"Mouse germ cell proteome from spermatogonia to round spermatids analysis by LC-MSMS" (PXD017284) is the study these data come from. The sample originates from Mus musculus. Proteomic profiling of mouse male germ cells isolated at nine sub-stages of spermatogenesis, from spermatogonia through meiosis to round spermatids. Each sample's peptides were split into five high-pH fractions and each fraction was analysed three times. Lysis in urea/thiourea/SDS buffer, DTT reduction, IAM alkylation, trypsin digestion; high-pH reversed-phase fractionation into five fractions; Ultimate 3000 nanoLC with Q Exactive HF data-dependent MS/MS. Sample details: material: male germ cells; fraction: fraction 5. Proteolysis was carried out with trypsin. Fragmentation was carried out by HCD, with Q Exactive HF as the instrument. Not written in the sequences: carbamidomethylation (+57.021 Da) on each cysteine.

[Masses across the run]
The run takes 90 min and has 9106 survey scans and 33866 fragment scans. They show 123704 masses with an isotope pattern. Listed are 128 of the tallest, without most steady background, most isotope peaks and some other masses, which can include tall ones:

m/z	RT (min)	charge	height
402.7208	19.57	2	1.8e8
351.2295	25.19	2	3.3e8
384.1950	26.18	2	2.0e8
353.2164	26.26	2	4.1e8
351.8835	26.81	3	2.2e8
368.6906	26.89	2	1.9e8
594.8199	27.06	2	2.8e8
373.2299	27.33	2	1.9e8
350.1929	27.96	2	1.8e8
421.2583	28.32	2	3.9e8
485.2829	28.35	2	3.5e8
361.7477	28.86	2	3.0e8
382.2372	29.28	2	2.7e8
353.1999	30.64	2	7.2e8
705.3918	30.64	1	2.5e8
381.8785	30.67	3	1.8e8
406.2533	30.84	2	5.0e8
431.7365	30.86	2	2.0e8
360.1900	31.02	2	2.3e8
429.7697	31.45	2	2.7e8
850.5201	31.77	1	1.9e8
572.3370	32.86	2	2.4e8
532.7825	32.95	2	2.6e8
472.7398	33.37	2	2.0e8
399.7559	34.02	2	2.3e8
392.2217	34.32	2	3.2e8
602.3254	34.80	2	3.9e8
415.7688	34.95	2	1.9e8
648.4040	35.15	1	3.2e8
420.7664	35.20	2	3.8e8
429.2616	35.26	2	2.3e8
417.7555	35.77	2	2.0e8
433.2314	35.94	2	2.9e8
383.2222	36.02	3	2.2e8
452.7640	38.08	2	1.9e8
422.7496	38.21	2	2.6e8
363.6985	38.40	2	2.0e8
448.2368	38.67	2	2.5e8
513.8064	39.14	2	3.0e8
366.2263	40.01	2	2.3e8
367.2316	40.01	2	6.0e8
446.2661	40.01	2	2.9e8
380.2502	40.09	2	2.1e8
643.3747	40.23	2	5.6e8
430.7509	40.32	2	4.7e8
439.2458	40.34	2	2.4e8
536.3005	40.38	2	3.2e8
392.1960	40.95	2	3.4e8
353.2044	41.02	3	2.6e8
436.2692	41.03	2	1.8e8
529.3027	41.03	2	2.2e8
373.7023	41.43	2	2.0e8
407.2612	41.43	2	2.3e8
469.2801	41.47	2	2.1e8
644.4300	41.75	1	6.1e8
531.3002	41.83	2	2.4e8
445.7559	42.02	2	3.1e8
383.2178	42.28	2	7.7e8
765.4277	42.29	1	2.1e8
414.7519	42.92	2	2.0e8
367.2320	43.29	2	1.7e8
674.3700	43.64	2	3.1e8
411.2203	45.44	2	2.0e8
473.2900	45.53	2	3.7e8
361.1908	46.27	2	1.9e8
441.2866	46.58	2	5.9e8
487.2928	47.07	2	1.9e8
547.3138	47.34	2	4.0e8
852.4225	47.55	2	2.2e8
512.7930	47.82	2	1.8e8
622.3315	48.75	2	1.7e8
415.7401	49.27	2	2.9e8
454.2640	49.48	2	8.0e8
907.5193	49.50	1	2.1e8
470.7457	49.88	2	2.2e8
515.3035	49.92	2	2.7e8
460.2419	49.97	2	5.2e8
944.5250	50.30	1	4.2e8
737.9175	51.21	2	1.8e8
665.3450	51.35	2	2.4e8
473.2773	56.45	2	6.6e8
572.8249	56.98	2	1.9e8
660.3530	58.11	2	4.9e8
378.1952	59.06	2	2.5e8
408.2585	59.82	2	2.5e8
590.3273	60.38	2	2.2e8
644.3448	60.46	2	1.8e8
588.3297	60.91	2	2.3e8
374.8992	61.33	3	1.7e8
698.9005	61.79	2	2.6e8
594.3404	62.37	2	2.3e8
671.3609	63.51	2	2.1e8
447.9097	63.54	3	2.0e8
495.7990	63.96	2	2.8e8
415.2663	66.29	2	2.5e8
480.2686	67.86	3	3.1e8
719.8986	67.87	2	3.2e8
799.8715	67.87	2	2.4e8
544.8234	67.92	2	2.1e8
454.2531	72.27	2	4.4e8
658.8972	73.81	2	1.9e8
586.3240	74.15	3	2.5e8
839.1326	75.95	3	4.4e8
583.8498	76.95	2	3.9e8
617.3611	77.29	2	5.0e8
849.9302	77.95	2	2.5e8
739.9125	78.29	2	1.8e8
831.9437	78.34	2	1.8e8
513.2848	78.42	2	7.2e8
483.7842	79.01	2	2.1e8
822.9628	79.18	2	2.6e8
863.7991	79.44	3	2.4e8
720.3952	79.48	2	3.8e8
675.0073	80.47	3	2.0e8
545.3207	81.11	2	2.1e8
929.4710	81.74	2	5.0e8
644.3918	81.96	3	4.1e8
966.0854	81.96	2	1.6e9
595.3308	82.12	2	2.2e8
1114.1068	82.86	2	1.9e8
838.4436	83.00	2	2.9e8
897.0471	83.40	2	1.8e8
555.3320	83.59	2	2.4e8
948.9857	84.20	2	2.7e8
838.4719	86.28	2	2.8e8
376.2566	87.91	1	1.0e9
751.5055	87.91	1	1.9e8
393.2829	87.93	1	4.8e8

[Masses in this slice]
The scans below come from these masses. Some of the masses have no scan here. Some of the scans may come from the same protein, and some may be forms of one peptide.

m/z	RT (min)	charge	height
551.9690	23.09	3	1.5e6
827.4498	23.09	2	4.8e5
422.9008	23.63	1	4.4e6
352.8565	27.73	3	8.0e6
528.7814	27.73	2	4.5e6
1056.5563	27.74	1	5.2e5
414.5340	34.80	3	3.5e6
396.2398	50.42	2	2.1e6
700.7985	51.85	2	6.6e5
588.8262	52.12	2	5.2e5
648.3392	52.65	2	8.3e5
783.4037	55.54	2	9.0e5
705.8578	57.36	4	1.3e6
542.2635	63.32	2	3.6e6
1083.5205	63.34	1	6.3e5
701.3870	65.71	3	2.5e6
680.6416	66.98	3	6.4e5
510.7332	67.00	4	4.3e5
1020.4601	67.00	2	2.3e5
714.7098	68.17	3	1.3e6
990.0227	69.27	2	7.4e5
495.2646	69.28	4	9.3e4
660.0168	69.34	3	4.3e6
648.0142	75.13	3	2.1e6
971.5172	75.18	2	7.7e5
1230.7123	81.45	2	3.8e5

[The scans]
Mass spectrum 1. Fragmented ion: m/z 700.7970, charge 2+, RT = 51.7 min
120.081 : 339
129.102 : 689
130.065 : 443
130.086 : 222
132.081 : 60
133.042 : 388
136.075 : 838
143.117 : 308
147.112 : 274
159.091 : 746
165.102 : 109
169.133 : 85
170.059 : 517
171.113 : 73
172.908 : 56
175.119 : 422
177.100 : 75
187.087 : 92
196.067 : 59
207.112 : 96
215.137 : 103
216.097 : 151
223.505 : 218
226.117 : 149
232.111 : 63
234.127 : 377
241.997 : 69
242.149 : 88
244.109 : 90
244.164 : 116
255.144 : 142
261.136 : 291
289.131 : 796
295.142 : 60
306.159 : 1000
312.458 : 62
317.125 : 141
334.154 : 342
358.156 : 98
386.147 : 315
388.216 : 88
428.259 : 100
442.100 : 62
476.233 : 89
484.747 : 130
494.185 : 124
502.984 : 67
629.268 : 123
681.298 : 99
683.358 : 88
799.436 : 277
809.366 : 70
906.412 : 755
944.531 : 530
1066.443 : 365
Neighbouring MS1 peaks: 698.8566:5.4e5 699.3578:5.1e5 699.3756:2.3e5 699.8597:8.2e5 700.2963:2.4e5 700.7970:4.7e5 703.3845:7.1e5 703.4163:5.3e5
Peptide call: WFCPQCTAAMK with an M+1 precursor, probability 0.99
Protein: Inhibitor of growth protein 3 (Ing3, Q8VEK6)
Explained peaks:
120.081: imm(F)
129.102: y1-H2O
130.086: y1-NH3
133.042: imm(C(cam))
147.112: y1
159.091: imm(W)
306.159: a2
334.154: b2
386.147: internal-CPQ
494.185: b3
629.268: internal-PQCTAA
681.298: y6
809.366: y7
906.412: y8
1066.443: y9

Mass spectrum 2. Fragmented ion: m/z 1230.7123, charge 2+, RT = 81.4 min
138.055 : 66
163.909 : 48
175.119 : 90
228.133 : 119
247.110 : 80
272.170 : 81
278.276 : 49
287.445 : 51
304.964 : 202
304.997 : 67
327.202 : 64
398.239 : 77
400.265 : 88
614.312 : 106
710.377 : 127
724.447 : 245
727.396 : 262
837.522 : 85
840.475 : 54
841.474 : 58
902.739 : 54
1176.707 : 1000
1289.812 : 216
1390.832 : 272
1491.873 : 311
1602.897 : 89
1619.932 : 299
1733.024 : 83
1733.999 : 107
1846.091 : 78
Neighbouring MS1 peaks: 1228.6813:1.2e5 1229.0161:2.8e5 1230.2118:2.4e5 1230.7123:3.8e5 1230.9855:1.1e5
Peptide call: LNVASELIQTTIPLELPQVKPR with an M+1 precursor, probability 0.99
Protein: Cell death regulator Aven (Aven, Q9D9K3)
Explained peaks:
175.119: y1
228.133: b2
272.170: y2
327.202: b3
398.239: b4
400.265: y3
614.312: b6
710.377: b7-NH3
724.447: y6
727.396: b7
837.522: y7
840.475: b8
841.474: b8 isotope
1176.707: y10
1390.832: y12
1491.873: y13
1602.897: y14-NH3
1619.932: y14
1733.024: y15
1846.091: y16

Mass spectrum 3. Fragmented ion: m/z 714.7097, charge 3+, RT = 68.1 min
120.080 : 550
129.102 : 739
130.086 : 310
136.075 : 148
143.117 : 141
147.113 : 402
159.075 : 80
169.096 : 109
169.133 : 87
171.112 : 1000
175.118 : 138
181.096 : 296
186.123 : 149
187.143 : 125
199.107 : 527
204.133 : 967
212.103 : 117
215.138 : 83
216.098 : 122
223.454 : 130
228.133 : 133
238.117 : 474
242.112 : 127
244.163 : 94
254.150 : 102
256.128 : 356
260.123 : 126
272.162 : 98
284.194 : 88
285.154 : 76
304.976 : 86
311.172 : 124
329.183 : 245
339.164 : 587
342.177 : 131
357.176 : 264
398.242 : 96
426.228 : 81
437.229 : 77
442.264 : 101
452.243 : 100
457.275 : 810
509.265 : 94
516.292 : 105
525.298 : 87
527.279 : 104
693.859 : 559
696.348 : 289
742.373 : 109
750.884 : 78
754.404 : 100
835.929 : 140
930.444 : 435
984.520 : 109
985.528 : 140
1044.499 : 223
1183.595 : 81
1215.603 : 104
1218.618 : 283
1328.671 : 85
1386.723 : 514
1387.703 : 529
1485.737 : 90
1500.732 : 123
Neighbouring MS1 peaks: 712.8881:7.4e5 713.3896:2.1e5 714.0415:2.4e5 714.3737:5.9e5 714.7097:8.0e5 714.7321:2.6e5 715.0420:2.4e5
Peptide call: unassigned

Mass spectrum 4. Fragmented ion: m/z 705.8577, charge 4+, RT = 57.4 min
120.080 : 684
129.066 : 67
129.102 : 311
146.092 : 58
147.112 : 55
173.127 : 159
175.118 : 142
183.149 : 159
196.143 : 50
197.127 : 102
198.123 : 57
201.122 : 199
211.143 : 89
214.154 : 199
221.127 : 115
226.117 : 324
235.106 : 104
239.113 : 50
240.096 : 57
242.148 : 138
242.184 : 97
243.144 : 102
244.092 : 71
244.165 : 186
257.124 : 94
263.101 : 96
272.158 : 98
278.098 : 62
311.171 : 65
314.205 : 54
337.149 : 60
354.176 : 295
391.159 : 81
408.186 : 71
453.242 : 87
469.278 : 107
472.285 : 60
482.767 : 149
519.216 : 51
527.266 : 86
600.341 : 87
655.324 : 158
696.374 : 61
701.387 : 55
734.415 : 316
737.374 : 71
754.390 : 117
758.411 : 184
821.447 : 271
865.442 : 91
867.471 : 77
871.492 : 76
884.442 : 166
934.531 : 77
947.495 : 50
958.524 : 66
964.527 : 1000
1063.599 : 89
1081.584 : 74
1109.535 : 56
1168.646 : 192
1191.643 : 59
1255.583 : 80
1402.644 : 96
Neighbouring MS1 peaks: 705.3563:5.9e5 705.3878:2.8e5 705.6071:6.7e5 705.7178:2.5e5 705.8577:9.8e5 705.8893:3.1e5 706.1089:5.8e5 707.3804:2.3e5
Peptide call: FDQQPMRPSPAFPQQVPLVQQSHR with an M+2 precursor, probability 0.99
Protein: CREB-regulated transcription coactivator 3 (Crtc3, Q91X84)
Explained peaks:
120.080: imm(F)
175.118: y1
235.106: a2
263.101: b2
354.176: internal-QQP
391.159: b3
453.242: internal-PQQV
482.767: y8(2+)
519.216: b4
527.266: y4
655.324: y5
737.374: y6-NH3
754.390: y6
867.471: y7
947.495: y8-NH3
964.527: y8
1063.599: y9
1191.643: y10
1255.583: b11
1402.644: b12

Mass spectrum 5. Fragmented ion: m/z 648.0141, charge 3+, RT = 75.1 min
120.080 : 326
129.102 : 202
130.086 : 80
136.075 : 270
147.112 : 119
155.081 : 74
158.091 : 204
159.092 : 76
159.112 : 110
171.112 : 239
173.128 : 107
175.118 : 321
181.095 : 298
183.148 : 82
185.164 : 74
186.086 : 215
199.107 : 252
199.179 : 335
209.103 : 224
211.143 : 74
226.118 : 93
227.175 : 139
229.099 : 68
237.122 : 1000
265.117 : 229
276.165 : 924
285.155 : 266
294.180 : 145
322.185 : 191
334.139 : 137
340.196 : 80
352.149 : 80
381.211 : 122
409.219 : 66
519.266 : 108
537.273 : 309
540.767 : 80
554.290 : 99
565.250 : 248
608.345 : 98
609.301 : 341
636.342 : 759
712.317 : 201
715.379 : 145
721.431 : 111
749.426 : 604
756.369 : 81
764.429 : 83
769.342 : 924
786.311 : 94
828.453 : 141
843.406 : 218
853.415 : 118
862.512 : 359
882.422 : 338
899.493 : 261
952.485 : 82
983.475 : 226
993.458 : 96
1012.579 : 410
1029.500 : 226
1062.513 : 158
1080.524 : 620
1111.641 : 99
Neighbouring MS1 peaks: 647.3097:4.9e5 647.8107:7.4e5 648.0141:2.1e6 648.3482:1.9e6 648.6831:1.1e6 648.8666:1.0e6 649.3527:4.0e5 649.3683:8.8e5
Peptide call: AHLSQVLLPTLGFSSDTR, probability 0.99
Protein: F-box only protein 7 (Fbxo7, Q3U7U3)
Explained peaks:
120.080: imm(F)
158.091: y1-NH3
171.112: internal-LG
175.118: y1
181.095: internal-PT-H2O
183.148: internal-LP-CO
199.107: internal-PT
199.179: internal-LL-CO
209.103: b2
211.143: internal-LP
227.175: internal-LL
276.165: y2
322.185: b3
409.219: b4
519.266: b5-H2O
537.273: b5
540.767: y10(2+)
565.250: y5
608.345: a6
636.342: b6
712.317: y6
721.431: a7
749.426: b7
769.342: y7
862.512: b8
882.422: y8
983.475: y9
1062.513: y10-H2O
1080.524: y10
Further peaks fit a co-eluting peptide: TYSVSFPMFSK, charge 2, m/z 647.31; its peaks: y1 147.112, b2 265.117, b3 352.149, y3 381.211, y5 609.301, y6 756.369, y7 843.406, y9 1029.500

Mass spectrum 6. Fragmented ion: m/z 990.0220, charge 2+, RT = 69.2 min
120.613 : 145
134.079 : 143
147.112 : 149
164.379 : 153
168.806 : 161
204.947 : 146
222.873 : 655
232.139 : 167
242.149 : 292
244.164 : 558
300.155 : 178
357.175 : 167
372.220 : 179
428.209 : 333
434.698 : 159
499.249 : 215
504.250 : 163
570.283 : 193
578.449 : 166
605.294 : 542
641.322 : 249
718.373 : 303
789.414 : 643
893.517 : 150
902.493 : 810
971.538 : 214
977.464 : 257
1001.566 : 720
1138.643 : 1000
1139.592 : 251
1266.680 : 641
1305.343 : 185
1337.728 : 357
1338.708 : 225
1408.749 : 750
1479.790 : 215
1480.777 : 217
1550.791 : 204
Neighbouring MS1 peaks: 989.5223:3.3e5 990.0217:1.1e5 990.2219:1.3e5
Peptide call: ADLQAAAAQHVLALTGAGSGR with an M+1 precursor, probability 0.99
Protein: Protein HGH1 homolog (Hgh1, Q8C3I8)
Explained peaks:
232.139: y2
242.149: internal-LQ
300.155: b3
357.175: internal-DLQ
428.209: b4
499.249: b5
504.250: y6
570.283: b6
605.294: y7
641.322: b7
718.373: y8
789.414: y9
902.493: y10
977.464: b10
1001.566: y11
1138.643: y12
1266.680: y13
1337.728: y14
1408.749: y15
1479.790: y16

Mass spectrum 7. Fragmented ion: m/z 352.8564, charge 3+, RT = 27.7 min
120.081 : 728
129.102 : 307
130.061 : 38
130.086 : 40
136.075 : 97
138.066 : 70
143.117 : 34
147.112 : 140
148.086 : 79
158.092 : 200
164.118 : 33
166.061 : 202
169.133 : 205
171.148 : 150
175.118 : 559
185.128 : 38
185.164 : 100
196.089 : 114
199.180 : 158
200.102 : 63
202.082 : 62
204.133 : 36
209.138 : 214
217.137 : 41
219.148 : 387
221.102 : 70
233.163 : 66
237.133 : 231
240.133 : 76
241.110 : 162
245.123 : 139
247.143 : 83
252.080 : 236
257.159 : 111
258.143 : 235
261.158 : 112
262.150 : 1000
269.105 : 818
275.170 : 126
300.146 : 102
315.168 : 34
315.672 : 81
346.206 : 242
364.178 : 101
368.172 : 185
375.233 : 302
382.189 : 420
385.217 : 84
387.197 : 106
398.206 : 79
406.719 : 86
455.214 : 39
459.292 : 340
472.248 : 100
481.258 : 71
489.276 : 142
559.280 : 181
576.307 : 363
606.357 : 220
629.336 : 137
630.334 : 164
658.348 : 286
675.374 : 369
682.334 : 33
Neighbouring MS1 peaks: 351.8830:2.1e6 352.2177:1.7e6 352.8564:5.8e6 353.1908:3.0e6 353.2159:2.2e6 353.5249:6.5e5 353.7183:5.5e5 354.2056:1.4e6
Peptide call: LMHVSNLSR, probability 0.99
Protein: Ankycorbin (Rai14, Q9EP71)
Explained peaks:
158.092: y1-NH3
175.118: y1
217.137: a2
245.123: y2-NH3
262.150: y2
364.178: b3-H2O
368.172: internal-MHV
375.233: y3
382.189: b3
406.719: y7(2+)
481.258: b4
489.276: y4
559.280: y5-NH3
576.307: y5
658.348: y6-NH3
675.374: y6
682.334: b6

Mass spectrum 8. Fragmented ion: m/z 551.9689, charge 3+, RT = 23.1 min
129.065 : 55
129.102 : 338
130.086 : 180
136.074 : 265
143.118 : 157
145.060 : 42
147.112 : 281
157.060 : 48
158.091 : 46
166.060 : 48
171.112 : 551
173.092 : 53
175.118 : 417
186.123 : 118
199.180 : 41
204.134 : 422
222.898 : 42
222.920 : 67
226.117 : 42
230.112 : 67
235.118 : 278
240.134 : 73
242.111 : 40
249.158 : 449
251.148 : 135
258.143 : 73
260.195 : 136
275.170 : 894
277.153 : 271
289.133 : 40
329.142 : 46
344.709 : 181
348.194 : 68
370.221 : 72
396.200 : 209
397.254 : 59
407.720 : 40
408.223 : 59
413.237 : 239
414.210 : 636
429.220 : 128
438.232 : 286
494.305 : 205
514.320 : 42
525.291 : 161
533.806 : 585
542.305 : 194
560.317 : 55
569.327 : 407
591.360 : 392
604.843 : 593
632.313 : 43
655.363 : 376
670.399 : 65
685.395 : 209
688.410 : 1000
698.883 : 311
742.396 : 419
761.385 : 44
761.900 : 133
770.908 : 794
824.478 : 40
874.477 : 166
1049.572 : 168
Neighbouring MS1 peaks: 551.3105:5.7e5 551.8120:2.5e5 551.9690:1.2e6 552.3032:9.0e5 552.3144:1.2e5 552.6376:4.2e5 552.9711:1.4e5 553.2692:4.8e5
Peptide call: LGSSTAAPQRPIATQR, probability 0.99
Protein: Microtubule-associated protein RP/EB family member 1 (Mapre1, Q61166)
Explained peaks:
143.118: a2
158.091: y1-NH3
171.112: b2
175.118: y1
240.134: b3-H2O
258.143: b3
525.291: y9-NH3(2+)
533.806: y9(2+)
560.317: y10-H2O(2+)
569.327: y10(2+)
604.843: y11(2+)
655.363: y12(2+)
685.395: y6
698.883: y13(2+)
742.396: y14(2+)
761.900: y15-H2O(2+)
770.908: y15(2+)
1049.572: y9-NH3

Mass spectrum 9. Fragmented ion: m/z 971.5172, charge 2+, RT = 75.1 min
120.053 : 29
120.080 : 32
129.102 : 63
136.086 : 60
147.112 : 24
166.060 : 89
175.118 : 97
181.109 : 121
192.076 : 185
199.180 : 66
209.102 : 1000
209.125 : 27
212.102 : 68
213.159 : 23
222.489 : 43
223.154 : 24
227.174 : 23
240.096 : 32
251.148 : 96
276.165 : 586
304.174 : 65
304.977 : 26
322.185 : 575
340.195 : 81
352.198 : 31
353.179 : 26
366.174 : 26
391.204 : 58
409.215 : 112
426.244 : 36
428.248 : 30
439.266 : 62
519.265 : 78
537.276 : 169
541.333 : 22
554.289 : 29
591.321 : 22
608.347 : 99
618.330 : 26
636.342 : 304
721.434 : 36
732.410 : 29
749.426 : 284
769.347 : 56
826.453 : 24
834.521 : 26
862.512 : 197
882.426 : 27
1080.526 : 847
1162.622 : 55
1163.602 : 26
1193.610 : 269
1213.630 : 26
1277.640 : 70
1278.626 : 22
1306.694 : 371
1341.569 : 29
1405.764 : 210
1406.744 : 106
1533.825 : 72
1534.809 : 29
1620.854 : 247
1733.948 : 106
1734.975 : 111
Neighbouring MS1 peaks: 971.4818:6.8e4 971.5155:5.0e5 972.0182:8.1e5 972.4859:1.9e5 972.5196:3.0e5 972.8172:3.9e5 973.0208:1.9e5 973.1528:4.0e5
Same neutral mass as scan 5, in a different charge state and at about the same time. The peaks in common include that scan's b6, b7, b8, y1, y2, y7, y8 and y10.
Peptide call: AHLSQVLLPTLGFSSDTR, probability 0.99
Protein: F-box only protein 7 (Fbxo7, Q3U7U3)
Explained peaks:
120.080: imm(F)
175.118: y1
181.109: a2
199.180: internal-LL-CO
209.102: b2
213.159: internal-VL
223.154: internal-HL-CO
227.174: internal-LL
251.148: internal-HL
276.165: y2
304.174: b3-H2O
322.185: b3
391.204: b4-H2O
409.215: b4
428.248: internal-LSQV
519.265: b5-H2O
537.276: b5
608.347: a6
618.330: b6-H2O
636.342: b6
721.434: a7
749.426: b7
769.347: y7
834.521: a8
862.512: b8
882.426: y8
1080.526: y10
1193.610: y11
1306.694: y12
1405.764: y13
1533.825: y14
1534.809: b15-NH3
1620.854: y15
1733.948: y16

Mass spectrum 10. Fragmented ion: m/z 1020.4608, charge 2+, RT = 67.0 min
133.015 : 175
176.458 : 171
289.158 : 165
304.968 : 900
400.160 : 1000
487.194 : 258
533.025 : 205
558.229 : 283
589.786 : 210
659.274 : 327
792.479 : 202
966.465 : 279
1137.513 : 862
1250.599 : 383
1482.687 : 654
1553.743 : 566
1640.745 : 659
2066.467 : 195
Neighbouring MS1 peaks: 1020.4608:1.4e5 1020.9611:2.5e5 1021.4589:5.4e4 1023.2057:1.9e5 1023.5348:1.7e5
Peptide call: DFHSATMLGNHMYVFGGR, probability 0.90
Protein: Kelch domain-containing protein 3 (Klhdc3, Q8VEM9)
Explained peaks:
289.158: y3
400.160: b3
487.194: b4
558.229: b5
659.274: b6
966.465: y8
1137.513: y10
1250.599: y11
1482.687: y13
1553.743: y14
1640.745: y15

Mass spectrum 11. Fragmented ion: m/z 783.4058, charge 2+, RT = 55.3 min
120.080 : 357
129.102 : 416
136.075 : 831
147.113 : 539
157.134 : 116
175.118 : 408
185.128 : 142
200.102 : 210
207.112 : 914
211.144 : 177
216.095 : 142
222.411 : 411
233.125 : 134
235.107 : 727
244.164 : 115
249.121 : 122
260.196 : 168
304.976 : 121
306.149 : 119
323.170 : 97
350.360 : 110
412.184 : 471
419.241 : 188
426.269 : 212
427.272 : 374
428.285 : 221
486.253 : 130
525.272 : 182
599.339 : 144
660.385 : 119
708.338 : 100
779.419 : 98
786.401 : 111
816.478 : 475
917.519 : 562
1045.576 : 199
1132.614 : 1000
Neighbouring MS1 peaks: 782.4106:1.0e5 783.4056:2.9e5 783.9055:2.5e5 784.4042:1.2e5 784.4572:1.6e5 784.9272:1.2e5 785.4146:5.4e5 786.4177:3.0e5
Peptide call: AYAQSQTGVQILMR, probability 0.99
Protein: Box C/D snoRNA protein 1 (Znhit6, Q3UFB2)
Explained peaks:
136.075: imm(Y)
175.118: y1
200.102: internal-AQ
207.112: a2
216.095: internal-QS
235.107: b2
419.241: y3
660.385: y5
816.478: y7
917.519: y8
1045.576: y9
1132.614: y10

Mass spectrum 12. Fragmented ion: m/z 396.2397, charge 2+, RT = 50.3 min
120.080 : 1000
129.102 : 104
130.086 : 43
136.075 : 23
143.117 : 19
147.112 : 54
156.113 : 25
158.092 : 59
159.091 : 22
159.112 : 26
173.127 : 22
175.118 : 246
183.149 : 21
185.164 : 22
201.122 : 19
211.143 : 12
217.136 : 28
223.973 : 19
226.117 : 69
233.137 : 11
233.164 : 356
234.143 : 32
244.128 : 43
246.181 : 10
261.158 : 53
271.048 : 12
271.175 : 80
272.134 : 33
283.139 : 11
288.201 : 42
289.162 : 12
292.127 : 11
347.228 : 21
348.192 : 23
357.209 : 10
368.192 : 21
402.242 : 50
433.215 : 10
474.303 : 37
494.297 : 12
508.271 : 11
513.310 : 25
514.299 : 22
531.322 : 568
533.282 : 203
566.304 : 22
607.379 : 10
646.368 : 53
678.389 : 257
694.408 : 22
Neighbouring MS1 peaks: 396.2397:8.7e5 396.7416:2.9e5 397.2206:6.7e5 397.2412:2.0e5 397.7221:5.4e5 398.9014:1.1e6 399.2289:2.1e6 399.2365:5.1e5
Peptide call: LFGSVLR, probability 0.98
Protein: Cartilage-associated protein (Crtap, Q9CYD3)
Explained peaks:
120.080: imm(F)
158.092: y1-NH3
175.118: y1
226.117: internal-GSV-H2O
233.164: a2
244.128: internal-GSV
261.158: b2
271.175: y2-NH3
288.201: y2
292.127: internal-FGS
357.209: internal-GSVL
474.303: y4
513.310: y5-H2O
514.299: y5-NH3
531.322: y5
678.389: y6

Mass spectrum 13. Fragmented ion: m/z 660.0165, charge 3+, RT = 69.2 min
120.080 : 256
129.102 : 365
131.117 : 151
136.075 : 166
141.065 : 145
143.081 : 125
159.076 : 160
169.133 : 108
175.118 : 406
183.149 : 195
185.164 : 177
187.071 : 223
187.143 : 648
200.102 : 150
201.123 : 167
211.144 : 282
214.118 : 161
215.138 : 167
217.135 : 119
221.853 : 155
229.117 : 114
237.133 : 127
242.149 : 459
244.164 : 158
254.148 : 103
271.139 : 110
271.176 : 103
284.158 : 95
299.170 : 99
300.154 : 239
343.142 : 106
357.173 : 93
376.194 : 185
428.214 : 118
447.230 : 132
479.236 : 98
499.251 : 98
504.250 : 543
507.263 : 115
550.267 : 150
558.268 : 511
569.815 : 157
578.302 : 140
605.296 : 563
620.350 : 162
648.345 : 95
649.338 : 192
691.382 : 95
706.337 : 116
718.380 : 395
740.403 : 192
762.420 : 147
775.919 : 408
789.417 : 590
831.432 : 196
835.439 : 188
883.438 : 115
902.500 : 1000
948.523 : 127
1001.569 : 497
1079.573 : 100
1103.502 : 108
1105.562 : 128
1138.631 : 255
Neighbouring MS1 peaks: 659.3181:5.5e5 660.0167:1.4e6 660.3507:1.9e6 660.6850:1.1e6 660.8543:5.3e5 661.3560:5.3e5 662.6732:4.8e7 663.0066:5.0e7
Peptide call: ADLQAAAAQHVLALTGAGSGR, probability 0.99
Protein: Protein HGH1 homolog (Hgh1, Q8C3I8)
Explained peaks:
143.081: internal-AA
159.076: a2
175.118: y1
187.071: b2
187.143: internal-LT-CO
200.102: internal-QA
201.123: internal-DL-CO
214.118: internal-AAA
215.138: internal-LT
229.117: internal-DL
237.133: internal-HV
242.149: internal-LQ
271.139: internal-QAA
300.154: b3
357.173: internal-DLQ
376.194: y4
428.214: b4
447.230: y5
499.251: b5
504.250: y6
569.815: y12(2+)
605.296: y7
718.380: y8
740.403: y16(2+)
775.919: y17(2+)
789.417: y9
831.432: y18-NH3(2+)
902.500: y10
1001.569: y11
1138.631: y12

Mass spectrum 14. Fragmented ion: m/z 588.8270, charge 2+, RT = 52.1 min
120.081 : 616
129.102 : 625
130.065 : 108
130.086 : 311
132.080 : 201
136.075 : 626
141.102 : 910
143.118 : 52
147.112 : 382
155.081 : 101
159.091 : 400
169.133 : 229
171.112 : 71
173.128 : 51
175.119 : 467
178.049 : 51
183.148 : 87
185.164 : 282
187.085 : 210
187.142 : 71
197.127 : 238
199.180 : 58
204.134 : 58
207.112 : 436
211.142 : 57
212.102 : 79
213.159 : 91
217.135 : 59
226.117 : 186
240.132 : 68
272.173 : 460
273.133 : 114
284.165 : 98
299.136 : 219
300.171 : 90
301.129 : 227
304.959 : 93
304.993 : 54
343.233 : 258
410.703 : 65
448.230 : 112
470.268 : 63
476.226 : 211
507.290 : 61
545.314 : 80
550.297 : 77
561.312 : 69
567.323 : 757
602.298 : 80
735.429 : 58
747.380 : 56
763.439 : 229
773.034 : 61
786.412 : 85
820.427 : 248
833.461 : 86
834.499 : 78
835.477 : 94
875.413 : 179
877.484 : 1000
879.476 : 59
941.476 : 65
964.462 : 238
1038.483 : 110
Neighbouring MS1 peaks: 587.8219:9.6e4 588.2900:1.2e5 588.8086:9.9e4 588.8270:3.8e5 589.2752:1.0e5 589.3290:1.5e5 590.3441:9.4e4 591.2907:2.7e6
Peptide call: LWGGPVPPTPR, probability 0.99
Protein: Zinc finger HIT domain-containing protein 2 (Znhit2, Q9QY66)
Explained peaks:
159.091: imm(W)
175.119: y1
212.102: internal-GGP
272.173: y2
284.165: y5(2+)
300.171: b2
301.129: internal-WGG
470.268: y4
550.297: y5-NH3
567.323: y5
763.439: y7
877.484: y9

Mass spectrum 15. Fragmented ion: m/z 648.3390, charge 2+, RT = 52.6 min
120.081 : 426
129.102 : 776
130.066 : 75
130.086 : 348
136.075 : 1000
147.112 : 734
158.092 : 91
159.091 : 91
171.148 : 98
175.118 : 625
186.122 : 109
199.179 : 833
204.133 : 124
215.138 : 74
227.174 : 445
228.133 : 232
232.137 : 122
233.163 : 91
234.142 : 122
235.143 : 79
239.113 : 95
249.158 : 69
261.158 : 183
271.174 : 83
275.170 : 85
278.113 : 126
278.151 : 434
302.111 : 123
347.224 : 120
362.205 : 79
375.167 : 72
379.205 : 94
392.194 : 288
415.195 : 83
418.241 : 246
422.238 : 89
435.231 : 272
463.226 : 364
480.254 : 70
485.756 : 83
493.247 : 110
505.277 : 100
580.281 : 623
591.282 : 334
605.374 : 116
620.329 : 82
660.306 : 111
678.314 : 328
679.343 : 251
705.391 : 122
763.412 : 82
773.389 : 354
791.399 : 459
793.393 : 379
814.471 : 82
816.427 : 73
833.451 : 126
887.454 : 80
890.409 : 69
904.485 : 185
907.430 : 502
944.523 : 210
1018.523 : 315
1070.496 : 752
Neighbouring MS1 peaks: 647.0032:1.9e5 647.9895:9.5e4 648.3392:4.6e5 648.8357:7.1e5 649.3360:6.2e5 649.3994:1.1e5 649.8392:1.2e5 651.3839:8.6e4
Peptide call: (-17.03)-QLTHQSIINMK, probability 0.99
Protein: Cyclin-dependent kinase 13 (Cdk13, Q69ZA1)
Explained peaks:
129.102: y1-H2O
130.086: y1-NH3
147.112: y1
278.151: y2
375.167: y3-NH3
392.194: y3
435.231: a4
463.226: b4
480.254: internal-LTHQ
485.756: y8(2+)
505.277: y4
591.282: b5
660.306: b6-H2O
678.314: b6
705.391: y6
773.389: b7-H2O
791.399: b7
816.427: y7-NH3
833.451: y7
887.454: b8-NH3
904.485: b8
1018.523: b9
Further peaks fit a co-eluting peptide: LLYNNVSNFGR, charge 2, m/z 648.83; its peaks: y1 175.118, b2 227.174, y2 232.137, y3 379.205, y4 493.247, y5 580.281, y6 679.343, y7 793.393, y8 907.430, y9 1070.496

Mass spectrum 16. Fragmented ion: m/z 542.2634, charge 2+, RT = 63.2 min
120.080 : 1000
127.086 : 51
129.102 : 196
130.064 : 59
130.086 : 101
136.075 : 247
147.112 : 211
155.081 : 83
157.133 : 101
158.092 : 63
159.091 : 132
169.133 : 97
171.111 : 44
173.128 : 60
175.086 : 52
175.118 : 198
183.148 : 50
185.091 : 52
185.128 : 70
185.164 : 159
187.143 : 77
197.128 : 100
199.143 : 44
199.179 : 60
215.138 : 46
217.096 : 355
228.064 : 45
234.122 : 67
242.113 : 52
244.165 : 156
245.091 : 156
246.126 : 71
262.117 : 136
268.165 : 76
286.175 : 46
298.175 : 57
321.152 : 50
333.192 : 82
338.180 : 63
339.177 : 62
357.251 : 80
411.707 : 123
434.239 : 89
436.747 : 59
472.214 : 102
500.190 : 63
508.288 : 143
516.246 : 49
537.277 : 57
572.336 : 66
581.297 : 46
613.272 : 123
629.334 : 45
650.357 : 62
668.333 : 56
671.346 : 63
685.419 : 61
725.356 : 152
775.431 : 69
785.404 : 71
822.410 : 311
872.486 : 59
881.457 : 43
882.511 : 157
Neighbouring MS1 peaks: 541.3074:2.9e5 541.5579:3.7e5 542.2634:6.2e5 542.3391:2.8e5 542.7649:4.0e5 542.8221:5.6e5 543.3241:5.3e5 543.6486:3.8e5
Peptide call: FNPGSFTWK, probability 0.99
Protein: Kelch domain-containing protein 3 (Klhdc3, Q8VEM9)
Explained peaks:
120.080: imm(F)
129.102: y1-H2O
130.086: y1-NH3
147.112: y1
159.091: imm(W)
234.122: a2
242.113: internal-PGS
245.091: b2-NH3
262.117: b2
333.192: y2
411.707: y7(2+)
434.239: y3
581.297: y4
668.333: y5
725.356: y6
822.410: y7
Further peaks fit a co-eluting peptide: M(+15.99)THNLLLNYGLYR, charge 3, m/z 541.95; its peaks: y1 175.118, y2 338.180, b4 500.190, y4 508.288, b5 613.272, y5 671.346

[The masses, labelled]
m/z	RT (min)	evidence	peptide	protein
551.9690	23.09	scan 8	LGSSTAAPQRPIATQR	Mapre1
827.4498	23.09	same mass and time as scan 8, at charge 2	LGSSTAAPQRPIATQR	Mapre1
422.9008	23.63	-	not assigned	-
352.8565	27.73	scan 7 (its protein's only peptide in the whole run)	LMHVSNLSR	Rai14 (rests on one peptide)
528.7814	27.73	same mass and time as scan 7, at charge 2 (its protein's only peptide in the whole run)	LMHVSNLSR	Rai14 (rests on one peptide)
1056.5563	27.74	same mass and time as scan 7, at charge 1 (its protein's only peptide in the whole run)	LMHVSNLSR	Rai14 (rests on one peptide)
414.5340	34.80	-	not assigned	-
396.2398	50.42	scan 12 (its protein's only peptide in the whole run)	LFGSVLR	Crtap (rests on one peptide)
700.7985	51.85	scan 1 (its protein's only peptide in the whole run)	WFCPQCTAAMK with an M+1 precursor	Ing3 (rests on one peptide)
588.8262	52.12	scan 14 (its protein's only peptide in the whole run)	LWGGPVPPTPR	Znhit2 (rests on one peptide)
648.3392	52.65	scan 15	(-17.03)-QLTHQSIINMK	Cdk13
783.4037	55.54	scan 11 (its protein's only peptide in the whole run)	AYAQSQTGVQILMR	Znhit6 (rests on one peptide)
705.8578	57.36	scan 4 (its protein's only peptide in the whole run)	FDQQPMRPSPAFPQQVPLVQQSHR with an M+2 precursor	Crtc3 (rests on one peptide)
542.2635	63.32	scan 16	FNPGSFTWK	Klhdc3
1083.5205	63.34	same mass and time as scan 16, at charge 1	FNPGSFTWK	Klhdc3
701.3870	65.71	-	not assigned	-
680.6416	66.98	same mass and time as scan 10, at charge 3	DFHSATMLGNHMYVFGGR	Klhdc3
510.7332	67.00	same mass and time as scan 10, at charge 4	DFHSATMLGNHMYVFGGR	Klhdc3
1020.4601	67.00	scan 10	DFHSATMLGNHMYVFGGR	Klhdc3
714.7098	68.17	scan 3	not assigned	-
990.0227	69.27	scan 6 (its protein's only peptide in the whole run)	ADLQAAAAQHVLALTGAGSGR with an M+1 precursor	Hgh1 (rests on one peptide)
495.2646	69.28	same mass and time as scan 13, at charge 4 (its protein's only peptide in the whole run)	ADLQAAAAQHVLALTGAGSGR	Hgh1 (rests on one peptide)
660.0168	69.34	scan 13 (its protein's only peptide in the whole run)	ADLQAAAAQHVLALTGAGSGR	Hgh1 (rests on one peptide)
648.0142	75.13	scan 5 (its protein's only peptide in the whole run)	AHLSQVLLPTLGFSSDTR	Fbxo7 (rests on one peptide)
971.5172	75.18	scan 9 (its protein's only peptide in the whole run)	AHLSQVLLPTLGFSSDTR	Fbxo7 (rests on one peptide)
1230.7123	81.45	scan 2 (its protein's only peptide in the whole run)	LNVASELIQTTIPLELPQVKPR with an M+1 precursor	Aven (rests on one peptide)

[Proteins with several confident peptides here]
- Scans 10 and 16: 2 peptides of Kelch domain-containing protein 3 (Klhdc3, Q8VEM9). These scans cover residues 181-198 and 271-279 of its 382 residues.